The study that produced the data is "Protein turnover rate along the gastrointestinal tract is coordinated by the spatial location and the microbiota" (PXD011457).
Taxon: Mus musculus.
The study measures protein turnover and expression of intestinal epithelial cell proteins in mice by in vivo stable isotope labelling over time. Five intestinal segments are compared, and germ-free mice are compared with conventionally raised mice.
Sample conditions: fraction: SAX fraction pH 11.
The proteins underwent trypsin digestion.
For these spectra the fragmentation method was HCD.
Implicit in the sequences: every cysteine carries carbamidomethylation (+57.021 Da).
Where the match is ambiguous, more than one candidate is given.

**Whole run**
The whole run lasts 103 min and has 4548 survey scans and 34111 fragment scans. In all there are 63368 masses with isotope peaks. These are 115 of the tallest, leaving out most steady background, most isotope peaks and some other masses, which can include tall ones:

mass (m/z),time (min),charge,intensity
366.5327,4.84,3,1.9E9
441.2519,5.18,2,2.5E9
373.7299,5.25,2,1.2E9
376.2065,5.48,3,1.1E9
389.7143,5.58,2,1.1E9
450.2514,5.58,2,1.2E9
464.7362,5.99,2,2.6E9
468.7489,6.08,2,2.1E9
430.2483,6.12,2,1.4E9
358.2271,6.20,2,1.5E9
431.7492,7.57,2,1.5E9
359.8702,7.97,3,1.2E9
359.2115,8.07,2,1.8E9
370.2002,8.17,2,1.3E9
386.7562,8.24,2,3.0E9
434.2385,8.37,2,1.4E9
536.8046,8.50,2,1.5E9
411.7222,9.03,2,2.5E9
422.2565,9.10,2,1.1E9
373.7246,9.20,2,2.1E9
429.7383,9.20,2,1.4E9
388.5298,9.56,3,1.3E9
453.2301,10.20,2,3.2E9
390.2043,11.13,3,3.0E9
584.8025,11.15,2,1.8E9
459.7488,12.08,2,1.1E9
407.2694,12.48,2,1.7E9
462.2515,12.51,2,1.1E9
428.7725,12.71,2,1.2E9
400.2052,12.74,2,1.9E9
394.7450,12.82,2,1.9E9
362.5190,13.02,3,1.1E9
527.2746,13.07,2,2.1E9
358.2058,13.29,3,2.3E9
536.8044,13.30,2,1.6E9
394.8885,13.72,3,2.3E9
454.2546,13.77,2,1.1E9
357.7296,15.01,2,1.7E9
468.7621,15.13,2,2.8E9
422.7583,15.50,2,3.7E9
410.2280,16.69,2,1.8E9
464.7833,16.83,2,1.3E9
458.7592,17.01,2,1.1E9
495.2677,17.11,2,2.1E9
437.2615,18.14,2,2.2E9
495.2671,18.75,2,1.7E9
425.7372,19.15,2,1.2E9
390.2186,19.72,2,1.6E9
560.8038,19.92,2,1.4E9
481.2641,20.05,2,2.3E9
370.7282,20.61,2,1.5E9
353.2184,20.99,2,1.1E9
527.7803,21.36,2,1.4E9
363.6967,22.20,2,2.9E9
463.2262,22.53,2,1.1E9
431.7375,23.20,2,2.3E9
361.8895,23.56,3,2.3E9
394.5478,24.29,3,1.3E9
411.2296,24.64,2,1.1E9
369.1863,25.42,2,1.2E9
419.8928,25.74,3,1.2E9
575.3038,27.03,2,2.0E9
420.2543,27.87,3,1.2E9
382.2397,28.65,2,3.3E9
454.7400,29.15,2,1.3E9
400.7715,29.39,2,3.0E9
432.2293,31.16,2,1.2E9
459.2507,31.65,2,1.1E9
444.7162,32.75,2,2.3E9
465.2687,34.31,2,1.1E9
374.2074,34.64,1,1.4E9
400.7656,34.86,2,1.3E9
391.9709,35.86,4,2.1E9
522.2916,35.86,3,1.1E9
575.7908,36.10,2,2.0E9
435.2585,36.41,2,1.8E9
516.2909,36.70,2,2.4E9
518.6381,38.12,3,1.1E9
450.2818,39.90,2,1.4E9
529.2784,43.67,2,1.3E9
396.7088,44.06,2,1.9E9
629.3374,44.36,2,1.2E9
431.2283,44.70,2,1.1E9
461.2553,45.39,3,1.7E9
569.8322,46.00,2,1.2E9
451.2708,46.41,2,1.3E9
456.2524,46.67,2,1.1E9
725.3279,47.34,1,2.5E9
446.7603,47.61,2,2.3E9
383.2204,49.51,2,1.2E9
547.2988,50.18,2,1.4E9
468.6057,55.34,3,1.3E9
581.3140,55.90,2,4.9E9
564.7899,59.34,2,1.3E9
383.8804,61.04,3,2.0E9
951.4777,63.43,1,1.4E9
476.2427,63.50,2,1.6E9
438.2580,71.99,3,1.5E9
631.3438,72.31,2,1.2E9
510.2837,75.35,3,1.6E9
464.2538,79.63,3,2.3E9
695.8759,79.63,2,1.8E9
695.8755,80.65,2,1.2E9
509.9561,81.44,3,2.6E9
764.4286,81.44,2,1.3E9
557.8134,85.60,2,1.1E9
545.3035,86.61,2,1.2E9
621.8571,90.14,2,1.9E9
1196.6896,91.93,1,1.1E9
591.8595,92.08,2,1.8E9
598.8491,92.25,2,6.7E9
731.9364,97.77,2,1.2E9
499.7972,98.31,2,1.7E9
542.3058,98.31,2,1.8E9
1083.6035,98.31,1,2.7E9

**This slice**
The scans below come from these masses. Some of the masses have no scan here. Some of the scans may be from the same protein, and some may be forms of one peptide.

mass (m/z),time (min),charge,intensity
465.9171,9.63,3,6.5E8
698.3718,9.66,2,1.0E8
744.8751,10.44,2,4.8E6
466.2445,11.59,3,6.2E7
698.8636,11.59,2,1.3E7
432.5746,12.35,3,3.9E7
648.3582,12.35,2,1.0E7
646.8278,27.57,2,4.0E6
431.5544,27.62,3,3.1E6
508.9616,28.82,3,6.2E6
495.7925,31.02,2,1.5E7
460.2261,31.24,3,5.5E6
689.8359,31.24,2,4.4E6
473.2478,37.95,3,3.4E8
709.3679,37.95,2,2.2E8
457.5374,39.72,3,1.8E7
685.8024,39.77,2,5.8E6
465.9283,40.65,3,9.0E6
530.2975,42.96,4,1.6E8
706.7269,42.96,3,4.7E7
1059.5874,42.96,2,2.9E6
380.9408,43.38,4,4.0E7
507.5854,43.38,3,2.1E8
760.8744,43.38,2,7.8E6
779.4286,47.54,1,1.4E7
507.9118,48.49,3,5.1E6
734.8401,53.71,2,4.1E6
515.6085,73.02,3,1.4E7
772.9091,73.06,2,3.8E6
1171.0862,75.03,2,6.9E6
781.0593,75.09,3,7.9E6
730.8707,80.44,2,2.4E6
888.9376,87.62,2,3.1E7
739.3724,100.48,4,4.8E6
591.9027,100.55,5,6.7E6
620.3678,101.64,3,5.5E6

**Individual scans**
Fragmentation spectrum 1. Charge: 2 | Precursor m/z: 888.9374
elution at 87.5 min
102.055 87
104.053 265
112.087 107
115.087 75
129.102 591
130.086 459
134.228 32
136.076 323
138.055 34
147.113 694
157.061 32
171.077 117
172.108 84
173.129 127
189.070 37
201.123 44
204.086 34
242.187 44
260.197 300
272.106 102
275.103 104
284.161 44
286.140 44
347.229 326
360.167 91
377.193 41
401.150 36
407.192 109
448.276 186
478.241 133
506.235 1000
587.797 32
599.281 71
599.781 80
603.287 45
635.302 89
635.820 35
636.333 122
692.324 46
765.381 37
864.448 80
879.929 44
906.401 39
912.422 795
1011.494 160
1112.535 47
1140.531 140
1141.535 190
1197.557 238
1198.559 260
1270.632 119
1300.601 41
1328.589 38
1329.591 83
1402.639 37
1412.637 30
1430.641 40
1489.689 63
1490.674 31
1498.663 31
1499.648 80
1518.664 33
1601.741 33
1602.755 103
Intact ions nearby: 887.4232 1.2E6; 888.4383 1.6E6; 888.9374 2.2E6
Peptide candidates:
  [Carbamyl]-SYGRPPPDVEGMTSLK	0.85
Fragment matches:
mz,ion
102.055,immonium E
104.053,immonium M
112.087,immonium R-NH3
129.102,y(1)-H2O
130.086,y(1)-NH3
136.076,immonium Y
147.113,y(1)
173.129,int. SL-CO
189.070,int. GM
201.123,int. SL
242.187,y(2)-H2O
260.197,y(2)
286.140,int. VEG
347.229,y(3)
377.193,int. YGR
407.192,int. PPPD
448.276,y(4)
599.781,b(11)++
635.302,int. PPPDVE
635.820,y(12)++
636.333,y(6)
765.381,y(7)
864.448,y(8)
879.929,p-H2O++
1141.535,b(10)
1198.559,b(11)
1270.632,y(12)
1329.591,b(12)
1402.639,a(13)
1412.637,b(13)-H2O
1430.641,b(13)
1499.648,b(14)-H2O

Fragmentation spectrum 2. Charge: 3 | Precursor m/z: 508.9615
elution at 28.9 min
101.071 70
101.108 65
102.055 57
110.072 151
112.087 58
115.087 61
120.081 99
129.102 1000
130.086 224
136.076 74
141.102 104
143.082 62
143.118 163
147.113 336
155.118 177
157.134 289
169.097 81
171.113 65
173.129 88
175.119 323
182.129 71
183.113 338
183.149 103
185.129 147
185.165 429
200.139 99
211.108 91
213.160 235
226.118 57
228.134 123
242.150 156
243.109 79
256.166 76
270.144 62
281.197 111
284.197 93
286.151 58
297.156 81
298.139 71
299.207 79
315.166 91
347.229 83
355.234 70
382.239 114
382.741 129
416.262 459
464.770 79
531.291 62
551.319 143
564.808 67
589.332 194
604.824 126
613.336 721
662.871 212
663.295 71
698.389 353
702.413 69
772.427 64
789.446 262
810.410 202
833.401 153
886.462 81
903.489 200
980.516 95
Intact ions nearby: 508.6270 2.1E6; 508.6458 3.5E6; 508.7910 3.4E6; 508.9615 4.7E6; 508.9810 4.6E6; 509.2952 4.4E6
Peptide candidates:
  KAVPAERQIDLQR with an M+1 precursor	0.99
Fragment matches:
mz,ion
101.071,immonium Q
101.108,a(1)
102.055,immonium E
112.087,immonium R-NH3
141.102,b(3)-H2O++
175.119,y(1)
182.129,b(2)-H2O
183.113,b(2)-NH3
200.139,b(2)
281.197,b(3)-H2O
286.151,y(2)-NH3
298.139,int. PAE
299.207,b(3)
416.262,y(3)
464.770,y(7)++
531.291,y(4)
564.808,y(9)++
604.824,y(10)-NH3++
613.336,y(10)++
662.871,y(11)++
698.389,y(12)++
772.427,y(6)

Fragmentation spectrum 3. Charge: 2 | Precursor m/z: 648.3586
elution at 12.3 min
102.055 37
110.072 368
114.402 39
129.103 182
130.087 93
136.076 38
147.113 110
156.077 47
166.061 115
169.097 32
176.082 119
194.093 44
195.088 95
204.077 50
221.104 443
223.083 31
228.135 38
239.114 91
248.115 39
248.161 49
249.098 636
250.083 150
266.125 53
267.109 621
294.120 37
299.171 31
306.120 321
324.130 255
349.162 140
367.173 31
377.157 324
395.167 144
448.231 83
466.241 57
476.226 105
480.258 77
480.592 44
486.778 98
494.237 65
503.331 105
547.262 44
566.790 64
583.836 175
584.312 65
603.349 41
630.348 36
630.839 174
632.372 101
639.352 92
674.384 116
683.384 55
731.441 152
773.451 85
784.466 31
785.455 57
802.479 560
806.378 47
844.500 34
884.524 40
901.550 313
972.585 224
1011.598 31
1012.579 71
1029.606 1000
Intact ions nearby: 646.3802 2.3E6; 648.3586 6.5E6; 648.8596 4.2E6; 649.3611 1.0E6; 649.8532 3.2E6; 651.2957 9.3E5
Peptide candidates:
  EHGAVAVERVTK	0.99
Fragment matches:
mz,ion
102.055,a(1)
110.072,immonium H
129.103,y(1)-H2O
130.087,y(1)-NH3
147.113,y(1)
195.088,int. HG
228.135,int. GAV
239.114,a(2)
248.161,y(2)
249.098,b(2)-H2O
266.125,int. HGA
267.109,b(2)
299.171,int. GAVA
306.120,b(3)-H2O
324.130,b(3)
367.173,a(4)
377.157,b(4)-H2O
395.167,b(4)
466.241,b(9)-H2O++
476.226,b(5)-H2O
494.237,b(5)
503.331,y(4)
547.262,b(6)-H2O
566.790,b(11)-NH3++
583.836,y(11)++
632.372,y(5)
639.352,p-H2O++
731.441,y(6)
784.466,y(7)-H2O
785.455,y(7)-NH3
802.479,y(7)
884.524,y(8)-NH3
901.550,y(8)
972.585,y(9)
1011.598,y(10)-H2O
1012.579,y(10)-NH3
1029.606,y(10)

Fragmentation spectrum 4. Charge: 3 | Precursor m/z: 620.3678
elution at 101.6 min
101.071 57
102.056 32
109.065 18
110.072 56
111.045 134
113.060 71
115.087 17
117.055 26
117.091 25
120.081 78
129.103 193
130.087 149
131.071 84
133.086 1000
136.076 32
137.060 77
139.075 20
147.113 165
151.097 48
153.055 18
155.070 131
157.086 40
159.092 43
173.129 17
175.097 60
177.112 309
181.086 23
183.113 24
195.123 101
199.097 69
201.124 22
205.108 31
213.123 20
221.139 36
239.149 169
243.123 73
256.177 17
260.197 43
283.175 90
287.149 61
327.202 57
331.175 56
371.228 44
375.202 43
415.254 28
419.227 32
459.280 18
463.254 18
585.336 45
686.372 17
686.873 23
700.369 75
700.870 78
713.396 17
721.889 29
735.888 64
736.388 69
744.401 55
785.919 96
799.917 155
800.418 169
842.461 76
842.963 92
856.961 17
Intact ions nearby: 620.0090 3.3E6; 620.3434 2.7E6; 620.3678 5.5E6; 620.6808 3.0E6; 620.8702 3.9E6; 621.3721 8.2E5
Peptide candidates: no peptide assigned

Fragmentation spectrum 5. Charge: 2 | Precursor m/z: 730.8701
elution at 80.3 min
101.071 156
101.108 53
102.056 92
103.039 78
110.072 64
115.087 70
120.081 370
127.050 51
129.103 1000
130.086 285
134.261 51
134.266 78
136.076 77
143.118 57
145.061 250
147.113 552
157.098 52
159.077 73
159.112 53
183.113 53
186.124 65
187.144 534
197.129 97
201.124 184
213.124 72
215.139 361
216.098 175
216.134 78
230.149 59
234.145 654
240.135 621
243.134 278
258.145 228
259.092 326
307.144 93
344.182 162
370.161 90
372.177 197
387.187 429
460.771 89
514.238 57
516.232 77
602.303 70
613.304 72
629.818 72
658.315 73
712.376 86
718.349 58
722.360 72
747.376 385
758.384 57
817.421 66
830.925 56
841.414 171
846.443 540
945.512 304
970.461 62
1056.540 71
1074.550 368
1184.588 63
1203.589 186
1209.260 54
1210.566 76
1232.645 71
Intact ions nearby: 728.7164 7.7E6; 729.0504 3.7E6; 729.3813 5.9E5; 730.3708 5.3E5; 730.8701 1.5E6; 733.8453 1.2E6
Peptide candidates:
  [Carbamyl]-TIEEVVGRANDSK	0.90
Fragment matches:
mz,ion
101.108,immonium K
102.056,immonium E
129.103,y(1)-H2O
130.086,y(1)-NH3
145.061,b(1)
147.113,y(1)
157.098,int. VG
215.139,int. IE-CO
216.134,y(2)-H2O
230.149,a(2)
234.145,y(2)
240.135,b(2)-H2O
243.134,int. IE
258.145,b(2)
259.092,int. EE
372.177,int. IEE
387.187,b(3)
516.232,b(4)
602.303,y(11)++
722.360,p-NH3++
747.376,y(7)
846.443,y(8)
945.512,y(9)
1056.540,y(10)-H2O
1074.550,y(10)
1203.589,y(11)
1210.566,b(11)-NH3

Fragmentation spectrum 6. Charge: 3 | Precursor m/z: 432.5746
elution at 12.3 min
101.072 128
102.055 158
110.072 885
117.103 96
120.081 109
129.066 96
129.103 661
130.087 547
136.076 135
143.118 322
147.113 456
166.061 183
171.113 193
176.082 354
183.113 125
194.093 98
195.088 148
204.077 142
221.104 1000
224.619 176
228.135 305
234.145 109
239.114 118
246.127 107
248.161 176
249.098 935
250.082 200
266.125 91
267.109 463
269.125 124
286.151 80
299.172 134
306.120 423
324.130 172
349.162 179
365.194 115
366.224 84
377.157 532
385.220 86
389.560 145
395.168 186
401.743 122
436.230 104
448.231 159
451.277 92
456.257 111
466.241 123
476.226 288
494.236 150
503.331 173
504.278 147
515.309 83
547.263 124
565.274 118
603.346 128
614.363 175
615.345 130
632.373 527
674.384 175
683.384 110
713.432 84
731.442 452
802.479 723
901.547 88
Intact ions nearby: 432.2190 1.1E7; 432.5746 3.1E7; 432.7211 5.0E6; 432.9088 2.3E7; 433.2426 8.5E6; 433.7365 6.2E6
Same neutral mass as scan 3, in a different charge state and at about the same time. The peaks in common include scan 3's b(5), y(1), y(2), y(4), y(5), y(6), y(7) and y(8).
Peptide candidates:
  EHGAVAVERVTK	0.99
Fragment matches:
mz,ion
101.072,int. GA-CO
102.055,a(1)
110.072,immonium H
129.066,int. GA
129.103,y(1)-H2O
130.087,y(1)-NH3
143.118,int. AV-CO
147.113,y(1)
171.113,int. AV
195.088,int. HG
228.135,int. GAV
239.114,a(2)
248.161,y(2)
249.098,b(2)-H2O
266.125,int. HGA
267.109,b(2)
286.151,int. ER
299.172,int. GAVA
306.120,b(3)-H2O
324.130,b(3)
365.194,int. HGAV
366.224,y(6)++
377.157,b(4)-H2O
385.220,int. VER
389.560,y(11)+++
395.168,b(4)
401.743,y(7)++
451.277,y(8)++
456.257,int. AVER
466.241,b(9)-H2O++
476.226,b(5)-H2O
494.236,b(5)
503.331,y(4)
515.309,y(10)++
547.263,b(6)-H2O
565.274,b(6)
614.363,y(5)-H2O
615.345,y(5)-NH3
632.373,y(5)
713.432,y(6)-H2O
731.442,y(6)
802.479,y(7)
901.547,y(8)

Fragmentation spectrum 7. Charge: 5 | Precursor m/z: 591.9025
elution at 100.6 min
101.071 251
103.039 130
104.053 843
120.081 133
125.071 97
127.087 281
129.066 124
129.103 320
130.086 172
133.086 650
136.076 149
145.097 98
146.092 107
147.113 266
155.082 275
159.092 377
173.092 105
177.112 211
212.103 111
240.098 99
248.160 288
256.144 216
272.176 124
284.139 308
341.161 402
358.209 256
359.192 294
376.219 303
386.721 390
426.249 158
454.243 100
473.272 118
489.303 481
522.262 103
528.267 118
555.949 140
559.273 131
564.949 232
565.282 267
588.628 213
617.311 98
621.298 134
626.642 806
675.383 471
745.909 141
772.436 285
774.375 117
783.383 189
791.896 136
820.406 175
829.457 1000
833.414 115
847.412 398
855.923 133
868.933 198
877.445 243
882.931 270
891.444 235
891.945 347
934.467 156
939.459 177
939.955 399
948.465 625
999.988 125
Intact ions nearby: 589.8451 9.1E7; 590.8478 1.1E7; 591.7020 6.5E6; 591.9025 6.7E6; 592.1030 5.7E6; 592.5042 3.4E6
Peptide candidates:
  QQSNEHLRRQFASQANMVGPWIQTK with an M+1 precursor	0.90
Fragment matches:
mz,ion
101.071,a(1)
104.053,immonium M
120.081,immonium F
127.087,int. GP-CO
129.103,y(1)-H2O
130.086,y(1)-NH3
147.113,y(1)
155.082,int. GP
159.092,immonium W
240.098,b(2)-NH3
248.160,y(2)
256.144,int. PW-CO
284.139,int. PW
341.161,int. GPW
358.209,y(3)-H2O
359.192,y(3)-NH3
376.219,y(3)
386.721,y(6)++
454.243,int. GPWI
489.303,y(4)
528.267,b(13)+++
675.383,y(5)
772.436,y(6)
783.383,b(13)-NH3++
791.896,b(13)++
829.457,y(7)
847.412,b(14)-NH3++
855.923,b(14)++
882.931,b(15)-NH3++
891.444,b(15)++
891.945,b(15)++ 13C
939.459,b(16)-H2O++
939.955,b(16)-NH3++
948.465,b(16)++

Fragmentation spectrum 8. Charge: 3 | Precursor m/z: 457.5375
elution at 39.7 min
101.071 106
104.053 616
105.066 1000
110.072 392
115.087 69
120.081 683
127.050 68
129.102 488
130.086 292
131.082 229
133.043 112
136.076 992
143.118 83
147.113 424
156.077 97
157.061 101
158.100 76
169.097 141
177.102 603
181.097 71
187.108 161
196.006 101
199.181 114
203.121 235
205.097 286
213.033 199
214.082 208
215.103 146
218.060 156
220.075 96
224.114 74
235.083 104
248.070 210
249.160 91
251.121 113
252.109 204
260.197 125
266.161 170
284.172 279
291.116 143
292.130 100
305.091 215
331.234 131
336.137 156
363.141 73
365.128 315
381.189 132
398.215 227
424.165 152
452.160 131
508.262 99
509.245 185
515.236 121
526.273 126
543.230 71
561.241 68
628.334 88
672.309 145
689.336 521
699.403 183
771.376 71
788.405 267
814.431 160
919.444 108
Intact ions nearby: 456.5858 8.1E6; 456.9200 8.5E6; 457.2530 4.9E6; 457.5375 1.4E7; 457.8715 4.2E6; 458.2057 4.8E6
Peptide candidates:
  SCGFMVYQNHK	0.99
Fragment matches:
mz,ion
101.071,immonium Q
104.053,immonium M
110.072,immonium H
120.081,immonium F
129.102,y(1)-H2O
130.086,y(1)-NH3
133.043,immonium C(cam)
136.076,immonium Y
147.113,y(1)
177.102,int. GF-CO
205.097,int. GF
218.060,int. CG
220.075,a(2)
224.114,int. NH-CO
248.070,b(2)
252.109,int. NH
266.161,y(2)-H2O
284.172,y(2)
292.130,int. YQ
305.091,b(3)
336.137,int. GFM
365.128,int. CGF
381.189,y(3)-NH3
398.215,y(3)
424.165,a(4)
452.160,b(4)
508.262,y(4)-H2O
509.245,y(4)-NH3
526.273,y(4)
543.230,int. YQNH
672.309,y(5)-NH3
689.336,y(5)
771.376,y(6)-NH3
788.405,y(6)
919.444,y(7)

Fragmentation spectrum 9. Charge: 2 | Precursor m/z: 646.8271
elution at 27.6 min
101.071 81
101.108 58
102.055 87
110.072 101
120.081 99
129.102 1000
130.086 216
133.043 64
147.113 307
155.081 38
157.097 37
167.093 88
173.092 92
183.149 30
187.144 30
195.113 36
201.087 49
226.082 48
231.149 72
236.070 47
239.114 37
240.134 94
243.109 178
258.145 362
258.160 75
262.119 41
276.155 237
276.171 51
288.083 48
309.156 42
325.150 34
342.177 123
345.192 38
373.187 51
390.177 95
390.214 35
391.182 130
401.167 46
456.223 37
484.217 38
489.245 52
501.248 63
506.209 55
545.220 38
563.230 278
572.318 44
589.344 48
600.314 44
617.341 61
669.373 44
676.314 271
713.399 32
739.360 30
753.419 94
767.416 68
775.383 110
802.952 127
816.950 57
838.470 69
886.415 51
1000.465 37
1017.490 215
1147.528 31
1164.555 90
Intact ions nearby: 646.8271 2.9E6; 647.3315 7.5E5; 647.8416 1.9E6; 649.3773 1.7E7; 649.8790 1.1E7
Peptide candidates:
  KFNQVLGDDEK	0.99
Fragment matches:
mz,ion
101.071,immonium Q
101.108,a(1)
102.055,immonium E
120.081,immonium F
129.102,y(1)-H2O
130.086,y(1)-NH3
147.113,y(1)
243.109,int. NQ
258.145,y(2)-H2O
258.160,b(2)-H2O
262.119,int. FN
276.155,y(2)
276.171,b(2)
288.083,int. GDD
342.177,int. NQV
373.187,b(3)-NH3
390.177,int. FNQ
390.214,b(3)
391.182,y(3)
401.167,int. LGDD
489.245,int. FNQV
501.248,b(4)-NH3
506.209,y(4)
545.220,y(5)-H2O
563.230,y(5)
589.344,a(5)
600.314,b(5)-NH3
617.341,b(5)
676.314,y(6)
713.399,b(6)-NH3
775.383,y(7)
886.415,y(8)-NH3
1000.465,b(9)-NH3
1147.528,y(10)-NH3
1164.555,y(10)

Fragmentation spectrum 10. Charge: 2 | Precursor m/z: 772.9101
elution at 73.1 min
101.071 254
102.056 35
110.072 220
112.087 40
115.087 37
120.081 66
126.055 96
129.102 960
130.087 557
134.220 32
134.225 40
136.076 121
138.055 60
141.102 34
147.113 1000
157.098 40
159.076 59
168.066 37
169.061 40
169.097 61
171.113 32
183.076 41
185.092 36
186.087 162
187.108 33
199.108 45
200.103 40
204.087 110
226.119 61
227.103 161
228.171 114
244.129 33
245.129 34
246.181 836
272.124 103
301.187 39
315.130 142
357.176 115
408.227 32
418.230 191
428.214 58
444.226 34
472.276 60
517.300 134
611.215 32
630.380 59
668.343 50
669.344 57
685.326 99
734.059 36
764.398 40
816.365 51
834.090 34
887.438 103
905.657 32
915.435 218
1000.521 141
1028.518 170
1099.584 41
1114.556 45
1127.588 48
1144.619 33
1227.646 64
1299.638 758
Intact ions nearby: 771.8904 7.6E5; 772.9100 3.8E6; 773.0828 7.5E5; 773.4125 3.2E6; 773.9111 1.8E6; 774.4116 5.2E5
Peptide candidates:
  ANEVDRMVLVGDVK	0.99
Fragment matches:
mz,ion
102.056,immonium E
112.087,immonium R-NH3
129.102,y(1)-H2O
130.087,y(1)-NH3
147.113,y(1)
157.098,int. VG
169.061,b(2)-NH3
186.087,b(2)
228.171,y(2)-H2O
246.181,y(2)
272.124,int. VGD
315.130,b(3)
418.230,y(4)
517.300,y(5)
630.380,y(6)
685.326,b(6)
764.398,p-NH3++
816.365,b(7)
887.438,a(8)
915.435,b(8)
1000.521,a(9)
1028.518,b(9)
1127.588,b(10)
1299.638,b(12)

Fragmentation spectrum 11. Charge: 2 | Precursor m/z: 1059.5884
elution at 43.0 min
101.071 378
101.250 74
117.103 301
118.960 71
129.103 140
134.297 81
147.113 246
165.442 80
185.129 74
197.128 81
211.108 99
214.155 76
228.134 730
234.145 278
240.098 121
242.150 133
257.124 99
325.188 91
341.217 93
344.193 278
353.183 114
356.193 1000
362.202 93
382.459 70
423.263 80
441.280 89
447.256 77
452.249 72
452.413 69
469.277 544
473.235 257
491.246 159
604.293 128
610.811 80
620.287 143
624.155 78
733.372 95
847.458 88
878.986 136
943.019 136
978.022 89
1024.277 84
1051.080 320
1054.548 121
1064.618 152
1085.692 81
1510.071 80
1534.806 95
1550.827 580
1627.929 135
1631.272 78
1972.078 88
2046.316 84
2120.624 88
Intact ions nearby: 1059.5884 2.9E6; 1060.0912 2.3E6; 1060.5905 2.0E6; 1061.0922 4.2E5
Peptide candidates:
  VQQLVPKRDHALLEEQSK	0.99
Fragment matches:
mz,ion
101.071,immonium Q
129.103,y(1)-H2O
147.113,y(1)
185.129,int. AL
197.128,int. VP
211.108,b(2)-NH3
214.155,int. QL-CO
228.134,b(2)
234.145,y(2)
242.150,int. QL
257.124,int. QQ
341.217,int. QLV
344.193,y(3)-H2O
356.193,b(3)
362.202,y(3)
441.280,a(4)
452.249,b(4)-NH3
469.277,b(4)
473.235,y(4)-H2O
491.246,y(4)
620.287,y(5)
733.372,y(6)
878.986,b(15)++
943.019,b(16)++
978.022,b(17)-NH3++
1051.080,p-NH3++
1054.548,y(9)
1064.618,b(9)
1550.827,y(13)
1627.929,b(14)
1972.078,b(17)

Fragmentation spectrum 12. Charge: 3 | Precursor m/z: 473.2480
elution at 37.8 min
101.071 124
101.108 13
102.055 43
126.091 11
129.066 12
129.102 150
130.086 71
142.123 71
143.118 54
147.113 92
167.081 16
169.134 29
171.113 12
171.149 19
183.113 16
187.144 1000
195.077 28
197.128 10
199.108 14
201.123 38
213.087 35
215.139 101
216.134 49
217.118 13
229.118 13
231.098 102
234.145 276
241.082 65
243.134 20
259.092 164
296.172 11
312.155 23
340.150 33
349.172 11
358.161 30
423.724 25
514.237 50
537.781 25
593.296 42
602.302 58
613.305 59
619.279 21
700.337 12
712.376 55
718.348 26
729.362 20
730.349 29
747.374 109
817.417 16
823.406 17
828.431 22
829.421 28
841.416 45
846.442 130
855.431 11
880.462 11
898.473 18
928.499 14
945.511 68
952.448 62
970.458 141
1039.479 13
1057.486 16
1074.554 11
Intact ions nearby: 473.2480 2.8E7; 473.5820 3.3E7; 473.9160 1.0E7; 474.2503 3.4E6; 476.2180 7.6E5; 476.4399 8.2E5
Compared with scan 5, the neutral mass is about 43.00 Da lighter. Shared peaks include that scan's y(1), y(2), y(7), y(8), y(9), y(10) and y(11)++. Shifted by that mass: scan 5's b(2) to 215.139.
Peptide candidates:
  TIEEVVGRANDSK	0.99
Fragment matches:
mz,ion
101.108,immonium K
102.055,immonium E
129.102,y(1)-H2O
130.086,y(1)-NH3
147.113,y(1)
187.144,a(2)
197.128,b(2)-H2O
201.123,int. EV-CO
215.139,b(2)
216.134,y(2)-H2O
217.118,y(2)-NH3
229.118,int. EV
231.098,int. EE-CO
234.145,y(2)
241.082,int. EE-H2O
243.134,int. IE
259.092,int. EE
340.150,int. EEV-H2O
349.172,y(3)
358.161,int. EEV
423.724,y(8)++
537.781,y(10)++
593.296,y(11)-H2O++
602.302,y(11)++
729.362,y(7)-H2O
730.349,y(7)-NH3
747.374,y(7)
828.431,y(8)-H2O
829.421,y(8)-NH3
846.442,y(8)
945.511,y(9)
1074.554,y(10)

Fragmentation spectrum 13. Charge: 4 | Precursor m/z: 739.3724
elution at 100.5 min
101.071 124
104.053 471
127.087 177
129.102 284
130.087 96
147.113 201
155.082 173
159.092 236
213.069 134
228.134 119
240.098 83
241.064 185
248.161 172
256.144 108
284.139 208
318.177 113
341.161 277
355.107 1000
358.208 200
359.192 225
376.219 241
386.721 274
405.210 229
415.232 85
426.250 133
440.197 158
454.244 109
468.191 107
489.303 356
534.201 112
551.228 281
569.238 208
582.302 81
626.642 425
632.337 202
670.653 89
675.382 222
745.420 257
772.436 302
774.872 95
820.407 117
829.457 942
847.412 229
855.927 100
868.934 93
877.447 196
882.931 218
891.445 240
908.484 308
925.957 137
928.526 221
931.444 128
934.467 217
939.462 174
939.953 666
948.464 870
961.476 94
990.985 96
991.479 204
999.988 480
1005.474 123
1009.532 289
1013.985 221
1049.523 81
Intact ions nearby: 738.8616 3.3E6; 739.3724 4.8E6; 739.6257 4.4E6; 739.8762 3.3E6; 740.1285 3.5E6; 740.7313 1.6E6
Peptide candidates:
  QQSNEHLRRQFASQANMVGPWIQTK	0.90
Fragment matches:
mz,ion
101.071,a(1)
104.053,immonium M
127.087,int. GP-CO
129.102,y(1)-H2O
130.087,y(1)-NH3
147.113,y(1)
155.082,int. GP
159.092,immonium W
240.098,b(2)-NH3
248.161,y(2)
256.144,int. PW-CO
284.139,int. PW
341.161,int. GPW
358.208,y(3)-H2O
359.192,y(3)-NH3
376.219,y(3)
386.721,y(6)++
415.232,y(7)++
454.244,int. GPWI
489.303,y(4)
675.382,y(5)
772.436,y(6)
829.457,y(7)
847.412,b(14)-NH3++
855.927,b(14)++
882.931,b(15)-NH3++
891.445,b(15)++
928.526,y(8)
939.462,b(16)-H2O++
939.953,b(16)-NH3++
948.464,b(16)++
1005.474,b(17)-NH3++
1013.985,b(17)++

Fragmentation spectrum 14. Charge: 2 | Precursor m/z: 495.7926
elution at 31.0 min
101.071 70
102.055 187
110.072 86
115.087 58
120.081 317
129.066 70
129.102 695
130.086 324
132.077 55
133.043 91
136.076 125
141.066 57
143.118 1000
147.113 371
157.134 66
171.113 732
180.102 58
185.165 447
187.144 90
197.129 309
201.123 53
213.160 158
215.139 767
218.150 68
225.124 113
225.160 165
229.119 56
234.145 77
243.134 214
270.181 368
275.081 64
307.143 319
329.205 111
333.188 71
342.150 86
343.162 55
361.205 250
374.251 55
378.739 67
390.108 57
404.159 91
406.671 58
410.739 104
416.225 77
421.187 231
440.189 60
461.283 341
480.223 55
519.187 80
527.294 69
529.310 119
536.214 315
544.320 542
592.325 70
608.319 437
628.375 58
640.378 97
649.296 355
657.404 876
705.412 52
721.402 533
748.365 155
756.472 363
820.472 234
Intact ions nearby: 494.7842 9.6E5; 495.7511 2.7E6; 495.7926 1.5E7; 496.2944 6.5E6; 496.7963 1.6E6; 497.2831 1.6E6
Peptide candidates:
  GLVLM[Oxidation]SRAK	0.99
Fragment matches:
mz,ion
129.102,y(1)-H2O
130.086,y(1)-NH3
143.118,a(2)
147.113,y(1)
171.113,b(2)
201.123,y(2)-NH3
218.150,y(2)
270.181,b(3)
329.205,y(6)-CH4SO++
361.205,y(6)++
374.251,y(3)
378.739,y(7)-CH4SO++
410.739,y(7)++
461.283,y(4)
544.320,y(5)-CH4SO
608.319,y(5)
657.404,y(6)-CH4SO
721.402,y(6)
756.472,y(7)-CH4SO
820.472,y(7)
Further peaks fit a co-eluting peptide: ELVLDNCK, 2+, precursor 495.75. Ions: b(2) 243.134, y(2) 307.143, y(3) 421.187, y(4) 536.214, y(5) 649.296, y(6) 748.365

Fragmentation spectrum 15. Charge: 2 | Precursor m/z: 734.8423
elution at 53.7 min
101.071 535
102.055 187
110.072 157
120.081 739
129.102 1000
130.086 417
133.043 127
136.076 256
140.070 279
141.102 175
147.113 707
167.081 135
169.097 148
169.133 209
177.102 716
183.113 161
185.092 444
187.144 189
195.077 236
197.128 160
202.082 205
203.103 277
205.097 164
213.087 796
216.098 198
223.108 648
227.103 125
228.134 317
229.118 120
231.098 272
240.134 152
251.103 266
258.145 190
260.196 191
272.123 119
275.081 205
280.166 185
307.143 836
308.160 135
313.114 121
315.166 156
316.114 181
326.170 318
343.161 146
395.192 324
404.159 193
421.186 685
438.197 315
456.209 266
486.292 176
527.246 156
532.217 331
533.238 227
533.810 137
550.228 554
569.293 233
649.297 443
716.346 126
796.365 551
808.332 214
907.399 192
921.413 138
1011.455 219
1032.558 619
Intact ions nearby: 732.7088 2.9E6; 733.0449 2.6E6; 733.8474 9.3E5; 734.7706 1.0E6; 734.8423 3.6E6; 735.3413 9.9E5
Peptide candidates:
  ETLNSQFVENCK	0.99
Fragment matches:
mz,ion
101.071,immonium Q
102.055,a(1)
120.081,immonium F
129.102,y(1)-H2O
130.086,y(1)-NH3
133.043,immonium C(cam)
147.113,y(1)
202.082,int. NS
203.103,a(2)
213.087,b(2)-H2O
216.098,int. SQ
228.134,int. LN
229.118,int. VE
231.098,b(2)
275.081,int. NC
307.143,y(2)
315.166,int. LNS
326.170,b(3)-H2O
343.161,int. VEN
404.159,y(3)-NH3
421.186,y(3)
527.246,b(5)-H2O
532.217,y(4)-H2O
550.228,y(4)
649.297,y(5)
796.365,y(6)
907.399,y(7)-NH3
1011.455,y(8)

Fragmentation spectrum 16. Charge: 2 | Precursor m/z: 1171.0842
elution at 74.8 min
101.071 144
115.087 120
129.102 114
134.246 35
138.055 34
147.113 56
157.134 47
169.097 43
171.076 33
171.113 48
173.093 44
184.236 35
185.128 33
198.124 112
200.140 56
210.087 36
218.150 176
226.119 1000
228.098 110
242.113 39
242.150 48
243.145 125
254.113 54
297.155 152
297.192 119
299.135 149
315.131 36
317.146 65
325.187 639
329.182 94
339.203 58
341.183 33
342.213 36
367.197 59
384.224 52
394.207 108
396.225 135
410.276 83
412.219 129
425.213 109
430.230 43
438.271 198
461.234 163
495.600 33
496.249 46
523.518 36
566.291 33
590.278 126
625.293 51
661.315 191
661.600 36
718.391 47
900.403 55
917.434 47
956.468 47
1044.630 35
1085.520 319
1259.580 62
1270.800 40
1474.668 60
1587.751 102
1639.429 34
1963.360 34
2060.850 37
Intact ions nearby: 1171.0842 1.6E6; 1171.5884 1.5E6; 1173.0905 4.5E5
Peptide candidates:
  LGSTAPQVLNTSSPAQQAENEAK	0.99
Fragment matches:
mz,ion
101.071,immonium Q
129.102,y(1)-H2O
147.113,y(1)
171.113,b(2)
200.140,y(2)-H2O
218.150,y(2)
297.155,int. APQ
315.131,int. AEN
317.146,int. GSTA
325.187,int. PQV
329.182,y(3)-H2O
341.183,b(4)-H2O
396.225,int. APQV
412.219,b(5)-H2O
425.213,int. PAQQ
430.230,b(5)
438.271,int. PQVL
461.234,y(4)
496.249,int. PAQQA
590.278,y(5)
625.293,int. PAQQAE
661.315,y(6)
900.403,y(8)-NH3
917.434,y(8)
956.468,y(18)++
1085.520,y(10)
1259.580,y(12)
1474.668,y(14)
1587.751,y(15)

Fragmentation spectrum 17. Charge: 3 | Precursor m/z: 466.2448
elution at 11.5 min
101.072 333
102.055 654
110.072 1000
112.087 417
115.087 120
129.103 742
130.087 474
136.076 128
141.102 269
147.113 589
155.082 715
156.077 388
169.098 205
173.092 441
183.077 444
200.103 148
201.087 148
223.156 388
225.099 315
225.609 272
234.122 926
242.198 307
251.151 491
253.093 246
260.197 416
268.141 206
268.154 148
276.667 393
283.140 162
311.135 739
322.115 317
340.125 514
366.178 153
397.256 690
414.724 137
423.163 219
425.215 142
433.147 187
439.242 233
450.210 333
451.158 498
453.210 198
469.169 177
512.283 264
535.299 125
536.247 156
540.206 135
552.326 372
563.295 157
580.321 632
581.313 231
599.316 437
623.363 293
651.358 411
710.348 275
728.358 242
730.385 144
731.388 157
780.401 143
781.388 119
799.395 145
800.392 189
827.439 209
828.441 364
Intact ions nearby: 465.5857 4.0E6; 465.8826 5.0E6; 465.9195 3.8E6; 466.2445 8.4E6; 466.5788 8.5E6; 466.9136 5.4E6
Peptide candidates:
  EAQRIAESN[Deamidated]HIK	0.99
Fragment matches:
mz,ion
101.072,immonium Q
102.055,a(1)
110.072,immonium H
112.087,immonium R-NH3
129.103,y(1)-H2O
130.087,y(1)-NH3
147.113,y(1)
173.092,a(2)
183.077,b(2)-H2O
200.103,int. AQ
201.087,b(2)
223.156,int. HI-CO
225.099,int. N[Deamidated]H-CO
234.122,b(4)-H2O++
251.151,int. HI
253.093,int. N[Deamidated]H
260.197,y(2)
311.135,b(3)-H2O
322.115,int. SN[Deamidated]H-H2O
340.125,int. SN[Deamidated]H
366.178,int. N[Deamidated]HI
397.256,y(3)
453.210,int. SN[Deamidated]HI
469.169,int. ESN[Deamidated]H
512.283,y(4)
580.321,b(5)-H2O
599.316,y(5)
651.358,b(6)-H2O
710.348,y(6)-H2O
728.358,y(6)
780.401,b(7)-H2O
781.388,b(7)-NH3
799.395,y(7)

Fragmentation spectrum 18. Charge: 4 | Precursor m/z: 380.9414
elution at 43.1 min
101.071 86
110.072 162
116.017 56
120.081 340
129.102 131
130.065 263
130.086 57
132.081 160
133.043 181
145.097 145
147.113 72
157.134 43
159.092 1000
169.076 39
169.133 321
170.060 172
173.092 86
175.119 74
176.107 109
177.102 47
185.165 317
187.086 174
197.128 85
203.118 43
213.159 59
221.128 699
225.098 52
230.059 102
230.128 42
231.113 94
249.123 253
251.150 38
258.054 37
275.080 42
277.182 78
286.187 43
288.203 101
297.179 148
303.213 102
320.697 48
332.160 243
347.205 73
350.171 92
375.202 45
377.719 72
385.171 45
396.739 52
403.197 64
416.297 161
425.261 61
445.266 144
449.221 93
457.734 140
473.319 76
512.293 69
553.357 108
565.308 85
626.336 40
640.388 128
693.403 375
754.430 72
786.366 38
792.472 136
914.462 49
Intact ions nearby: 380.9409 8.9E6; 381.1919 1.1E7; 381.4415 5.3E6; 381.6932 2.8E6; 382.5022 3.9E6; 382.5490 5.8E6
Peptide candidates:
  TFTAWCNSHLRK	0.99
Fragment matches:
mz,ion
110.072,immonium H
120.081,immonium F
129.102,y(1)-H2O
130.086,y(1)-NH3
133.043,immonium C(cam)
145.097,int. TA-CO
147.113,y(1)
159.092,immonium W
173.092,int. TA
221.128,a(2)
225.098,int. SH
231.113,b(2)-H2O
249.123,b(2)
251.150,int. HL
275.080,int. CN
277.182,y(4)++
286.187,y(2)-NH3
303.213,y(2)
320.697,y(5)++
332.160,b(3)-H2O
350.171,b(3)
377.719,y(6)++
403.197,b(4)-H2O
416.297,y(3)
449.221,y(7)-NH3++
457.734,y(7)++
553.357,y(4)
640.388,y(5)
754.430,y(6)
914.462,y(7)

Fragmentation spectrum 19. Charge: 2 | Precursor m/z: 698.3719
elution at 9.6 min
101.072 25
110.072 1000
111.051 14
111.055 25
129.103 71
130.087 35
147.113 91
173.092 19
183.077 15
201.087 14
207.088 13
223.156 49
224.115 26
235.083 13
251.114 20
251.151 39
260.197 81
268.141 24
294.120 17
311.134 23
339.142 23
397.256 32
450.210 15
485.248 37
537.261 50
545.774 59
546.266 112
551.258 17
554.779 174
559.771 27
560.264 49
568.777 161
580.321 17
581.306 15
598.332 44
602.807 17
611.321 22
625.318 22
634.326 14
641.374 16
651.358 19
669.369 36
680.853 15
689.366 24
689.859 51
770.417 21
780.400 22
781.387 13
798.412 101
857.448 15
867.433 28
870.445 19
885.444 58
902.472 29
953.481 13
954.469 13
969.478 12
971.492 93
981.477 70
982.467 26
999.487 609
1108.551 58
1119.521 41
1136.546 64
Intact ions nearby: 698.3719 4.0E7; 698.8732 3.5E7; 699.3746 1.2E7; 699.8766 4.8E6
Against scan 17, this peptide measures about 0.98 Da lighter. Shared peaks include scan 17's b(2), y(1), y(2) and y(3).
Peptide candidates:
  EAQRIAESNHIK	0.99
Fragment matches:
mz,ion
101.072,immonium Q
110.072,immonium H
129.103,y(1)-H2O
130.087,y(1)-NH3
147.113,y(1)
173.092,a(2)
183.077,b(2)-H2O
201.087,b(2)
223.156,int. HI-CO
251.151,int. HI
260.197,y(2)
311.134,b(3)-H2O
339.142,int. SNH
397.256,y(3)
485.248,b(4)
559.771,b(10)-H2O++
560.264,b(10)-NH3++
568.777,b(10)++
580.321,b(5)-H2O
581.306,b(5)-NH3
598.332,b(5)
625.318,b(11)++
641.374,a(6)
651.358,b(6)-H2O
669.369,b(6)
689.366,p-H2O++
689.859,p-NH3++
770.417,a(7)
780.400,b(7)-H2O
781.387,b(7)-NH3
798.412,b(7)
857.448,a(8)
867.433,b(8)-H2O
885.444,b(8)
971.492,a(9)
981.477,b(9)-H2O
982.467,b(9)-NH3
999.487,b(9)
1108.551,a(10)
1119.521,b(10)-NH3
1136.546,b(10)

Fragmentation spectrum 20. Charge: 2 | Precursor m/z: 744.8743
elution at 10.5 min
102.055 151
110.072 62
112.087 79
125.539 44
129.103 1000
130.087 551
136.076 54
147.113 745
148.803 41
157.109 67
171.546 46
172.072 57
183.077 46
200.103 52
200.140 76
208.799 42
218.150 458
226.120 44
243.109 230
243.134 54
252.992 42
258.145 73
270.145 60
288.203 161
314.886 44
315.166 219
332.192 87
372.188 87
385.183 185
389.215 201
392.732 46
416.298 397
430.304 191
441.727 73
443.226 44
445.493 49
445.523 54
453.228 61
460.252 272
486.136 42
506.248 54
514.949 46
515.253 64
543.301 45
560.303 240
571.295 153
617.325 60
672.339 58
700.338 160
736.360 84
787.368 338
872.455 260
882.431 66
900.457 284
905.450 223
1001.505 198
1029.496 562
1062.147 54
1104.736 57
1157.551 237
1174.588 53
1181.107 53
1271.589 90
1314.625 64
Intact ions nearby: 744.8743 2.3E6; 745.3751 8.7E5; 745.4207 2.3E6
Peptide candidates:
  RAAGSQESLEAGNAK	0.99
Fragment matches:
mz,ion
102.055,immonium E
112.087,immonium R-NH3
129.103,y(1)-H2O
130.087,y(1)-NH3
147.113,y(1)
172.072,int. GN
200.103,int. AAG
200.140,y(2)-H2O
218.150,y(2)
243.109,int. AGN
243.134,int. LE
315.166,y(3)-NH3
332.192,y(3)
372.188,y(4)-NH3
385.183,b(8)-H2O++
389.215,y(4)
441.727,b(9)-H2O++
443.226,y(5)-NH3
460.252,y(5)
506.248,b(10)-H2O++
515.253,b(10)++
543.301,a(6)
571.295,b(6)
672.339,a(7)
700.338,b(7)
736.360,p-NH3++
787.368,b(8)
872.455,a(9)
900.457,b(9)
1001.505,a(10)
1029.496,b(10)
1157.551,b(12)
1271.589,b(13)
1314.625,y(14)-H2O

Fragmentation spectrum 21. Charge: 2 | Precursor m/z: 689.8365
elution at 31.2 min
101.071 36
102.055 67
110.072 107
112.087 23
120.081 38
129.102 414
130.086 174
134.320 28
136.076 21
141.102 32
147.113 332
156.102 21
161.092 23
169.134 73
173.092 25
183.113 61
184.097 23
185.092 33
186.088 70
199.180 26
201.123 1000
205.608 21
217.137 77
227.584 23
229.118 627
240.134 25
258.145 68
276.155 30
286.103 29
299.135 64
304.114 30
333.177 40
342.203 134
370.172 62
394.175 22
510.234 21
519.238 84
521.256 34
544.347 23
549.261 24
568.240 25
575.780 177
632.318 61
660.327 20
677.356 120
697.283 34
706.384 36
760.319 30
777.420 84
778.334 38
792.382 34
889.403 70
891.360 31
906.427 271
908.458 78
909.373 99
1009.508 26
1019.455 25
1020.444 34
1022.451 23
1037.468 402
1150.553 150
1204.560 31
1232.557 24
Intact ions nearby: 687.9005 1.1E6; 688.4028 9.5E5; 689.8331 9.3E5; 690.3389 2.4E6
Peptide candidates:
  DLLMNDRSTGEK	0.99
Fragment matches:
mz,ion
102.055,immonium E
112.087,immonium R-NH3
129.102,y(1)-H2O
130.086,y(1)-NH3
147.113,y(1)
201.123,a(2)
229.118,b(2)
258.145,y(2)-H2O
276.155,y(2)
333.177,y(3)
342.203,b(3)
510.234,y(9)-H2O++
519.238,y(9)++
521.256,y(5)
575.780,y(10)++
632.318,y(11)++
660.327,y(6)-NH3
677.356,y(6)
792.382,y(7)
889.403,y(8)-NH3
906.427,y(8)
1019.455,y(9)-H2O
1020.444,y(9)-NH3
1037.468,y(9)
1150.553,y(10)
1204.560,a(11)
1232.557,b(11)

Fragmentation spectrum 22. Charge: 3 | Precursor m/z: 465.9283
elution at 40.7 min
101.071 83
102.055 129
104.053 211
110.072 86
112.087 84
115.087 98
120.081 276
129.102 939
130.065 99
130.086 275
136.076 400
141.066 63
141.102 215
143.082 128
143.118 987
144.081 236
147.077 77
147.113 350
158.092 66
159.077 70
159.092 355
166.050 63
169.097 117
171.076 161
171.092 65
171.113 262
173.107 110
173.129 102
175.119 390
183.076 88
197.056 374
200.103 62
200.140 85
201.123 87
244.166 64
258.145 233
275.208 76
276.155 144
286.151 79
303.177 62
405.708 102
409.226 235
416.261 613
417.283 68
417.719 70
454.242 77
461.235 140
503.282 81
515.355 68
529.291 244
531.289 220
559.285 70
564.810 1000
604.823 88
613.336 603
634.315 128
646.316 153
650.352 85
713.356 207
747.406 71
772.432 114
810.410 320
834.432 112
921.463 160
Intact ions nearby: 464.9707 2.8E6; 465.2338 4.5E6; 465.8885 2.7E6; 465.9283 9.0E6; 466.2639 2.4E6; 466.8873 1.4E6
Peptide candidates:
  AVPAERQIDLQR	0.99
Fragment matches:
mz,ion
101.071,immonium Q
102.055,immonium E
112.087,immonium R-NH3
143.118,a(2)
158.092,y(1)-NH3
171.113,b(2)
175.119,y(1)
286.151,y(2)-NH3
303.177,y(2)
409.226,y(10)+++
416.261,y(3)
454.242,int. PAER
529.291,y(8)++
531.289,y(4)
564.810,y(9)++
604.823,y(10)-NH3++
613.336,y(10)++
772.432,y(6)

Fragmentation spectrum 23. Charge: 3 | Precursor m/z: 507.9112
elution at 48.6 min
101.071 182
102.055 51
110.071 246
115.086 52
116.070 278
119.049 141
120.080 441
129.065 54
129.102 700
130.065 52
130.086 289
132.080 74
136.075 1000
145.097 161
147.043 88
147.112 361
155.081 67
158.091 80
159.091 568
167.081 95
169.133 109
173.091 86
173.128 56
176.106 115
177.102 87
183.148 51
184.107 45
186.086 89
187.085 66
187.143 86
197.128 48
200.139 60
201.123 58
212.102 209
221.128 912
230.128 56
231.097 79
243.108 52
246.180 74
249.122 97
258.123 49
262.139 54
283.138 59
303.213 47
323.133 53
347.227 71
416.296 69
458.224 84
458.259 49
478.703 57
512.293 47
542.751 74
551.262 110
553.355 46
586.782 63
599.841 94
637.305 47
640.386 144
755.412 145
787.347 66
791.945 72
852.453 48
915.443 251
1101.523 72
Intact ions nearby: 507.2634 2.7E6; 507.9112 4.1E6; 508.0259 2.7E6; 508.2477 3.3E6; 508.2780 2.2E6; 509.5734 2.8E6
Against scan 18, this peptide measures about 0.98 Da heavier. The peaks in common include that scan's b(2), y(1), y(2), y(3), y(4) and y(5). Moved by the same mass, divided by the ion's charge: scan 18's y(6) to 755.412, y(7) to 915.443, y(7)++ to 458.224.
Peptide candidates:
  TFTAWCN[Deamidated]SHLRK	0.90
Fragment matches:
mz,ion
110.071,immonium H
120.080,immonium F
129.102,y(1)-H2O
130.086,y(1)-NH3
145.097,int. TA-CO
147.112,y(1)
155.081,int. TA-H2O
159.091,immonium W
173.091,int. TA
200.139,y(3)-NH3++
221.128,a(2)
230.128,int. AW-CO
249.122,b(2)
258.123,int. AW
303.213,y(2)
416.296,y(3)
458.224,y(7)++
542.751,y(8)-NH3++
551.262,y(8)++
553.355,y(4)
586.782,y(9)++
637.305,y(10)++
640.386,y(5)
755.412,y(6)
915.443,y(7)
1101.523,y(8)

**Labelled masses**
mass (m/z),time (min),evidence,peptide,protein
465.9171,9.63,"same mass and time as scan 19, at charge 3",EAQRIAESNHIK,Actn4
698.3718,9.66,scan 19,EAQRIAESNHIK,Actn4
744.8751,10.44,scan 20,RAAGSQESLEAGNAK,Pds5a
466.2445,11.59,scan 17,EAQRIAESN[Deamidated]HIK,Actn4
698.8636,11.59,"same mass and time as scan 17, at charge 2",EAQRIAESN[Deamidated]HIK,Actn4
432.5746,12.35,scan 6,EHGAVAVERVTK,Nsfl1c
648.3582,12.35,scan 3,EHGAVAVERVTK,Nsfl1c
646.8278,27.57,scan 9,KFNQVLGDDEK,Pds5a
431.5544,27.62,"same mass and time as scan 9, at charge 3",KFNQVLGDDEK,Pds5a
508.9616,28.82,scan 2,KAVPAERQIDLQR with an M+1 precursor,Pds5a
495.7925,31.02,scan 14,GLVLM[Oxidation]SRAK,Canx
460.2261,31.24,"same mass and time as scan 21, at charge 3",DLLMNDRSTGEK,Pds5a
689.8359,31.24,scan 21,DLLMNDRSTGEK,Pds5a
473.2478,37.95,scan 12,TIEEVVGRANDSK,Aldh2
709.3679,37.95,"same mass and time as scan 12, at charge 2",TIEEVVGRANDSK,Aldh2
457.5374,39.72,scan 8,SCGFMVYQNHK,Adgrg7
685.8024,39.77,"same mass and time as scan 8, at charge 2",SCGFMVYQNHK,Adgrg7
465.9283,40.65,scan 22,AVPAERQIDLQR,Pds5a
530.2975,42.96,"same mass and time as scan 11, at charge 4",VQQLVPKRDHALLEEQSK,Actn4
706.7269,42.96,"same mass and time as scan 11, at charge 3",VQQLVPKRDHALLEEQSK,Actn4
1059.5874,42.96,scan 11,VQQLVPKRDHALLEEQSK,Actn4
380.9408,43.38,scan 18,TFTAWCNSHLRK,Actn4 (or a close relative)
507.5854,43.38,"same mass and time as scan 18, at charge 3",TFTAWCNSHLRK,Actn4 (or a close relative)
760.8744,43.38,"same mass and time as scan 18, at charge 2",TFTAWCNSHLRK,Actn4 (or a close relative)
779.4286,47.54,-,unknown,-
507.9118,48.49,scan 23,TFTAWCN[Deamidated]SHLRK,Actn4 (or a close relative)
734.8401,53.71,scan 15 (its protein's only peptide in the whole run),ETLNSQFVENCK,Mul1 (rests on one peptide)
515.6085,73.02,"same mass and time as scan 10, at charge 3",ANEVDRMVLVGDVK,Prps1 (or a close relative)
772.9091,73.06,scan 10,ANEVDRMVLVGDVK,Prps1 (or a close relative)
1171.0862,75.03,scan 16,LGSTAPQVLNTSSPAQQAENEAK,Nsfl1c
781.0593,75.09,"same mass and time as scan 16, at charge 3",LGSTAPQVLNTSSPAQQAENEAK,Nsfl1c
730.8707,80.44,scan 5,[Carbamyl]-TIEEVVGRANDSK,Aldh2
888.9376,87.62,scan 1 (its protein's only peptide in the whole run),[Carbamyl]-SYGRPPPDVEGMTSLK,Srsf2 (rests on one peptide)
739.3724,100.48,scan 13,QQSNEHLRRQFASQANMVGPWIQTK,Actn4
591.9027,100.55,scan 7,QQSNEHLRRQFASQANMVGPWIQTK with an M+1 precursor,Actn4
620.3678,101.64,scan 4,unknown,-

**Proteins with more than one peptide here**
- Scans 2, 9, 20, 21 and 22: 5 peptides of Sister chromatid cohesion protein PDS5 homolog A (Pds5a, Q6A026). These scans cover residues 557-567, 805-816, 1296-1310 and 1320-1332 of its 1332 residues.
- Scans 3, 6 and 16: 2 peptides of NSFL1 cofactor p47 (Nsfl1c, Q9CZ44). These scans cover residues 128-139 and 260-282 of its 370 residues.
- Scans 7, 11, 13, 17, 18, 19 and 23: 4 peptides of Alpha-actinin-4 (Actn4, P57780). These scans cover residues 56-67, 594-605 and 627-669 of its 912 residues. 1 of the peptides could also come from a close relative.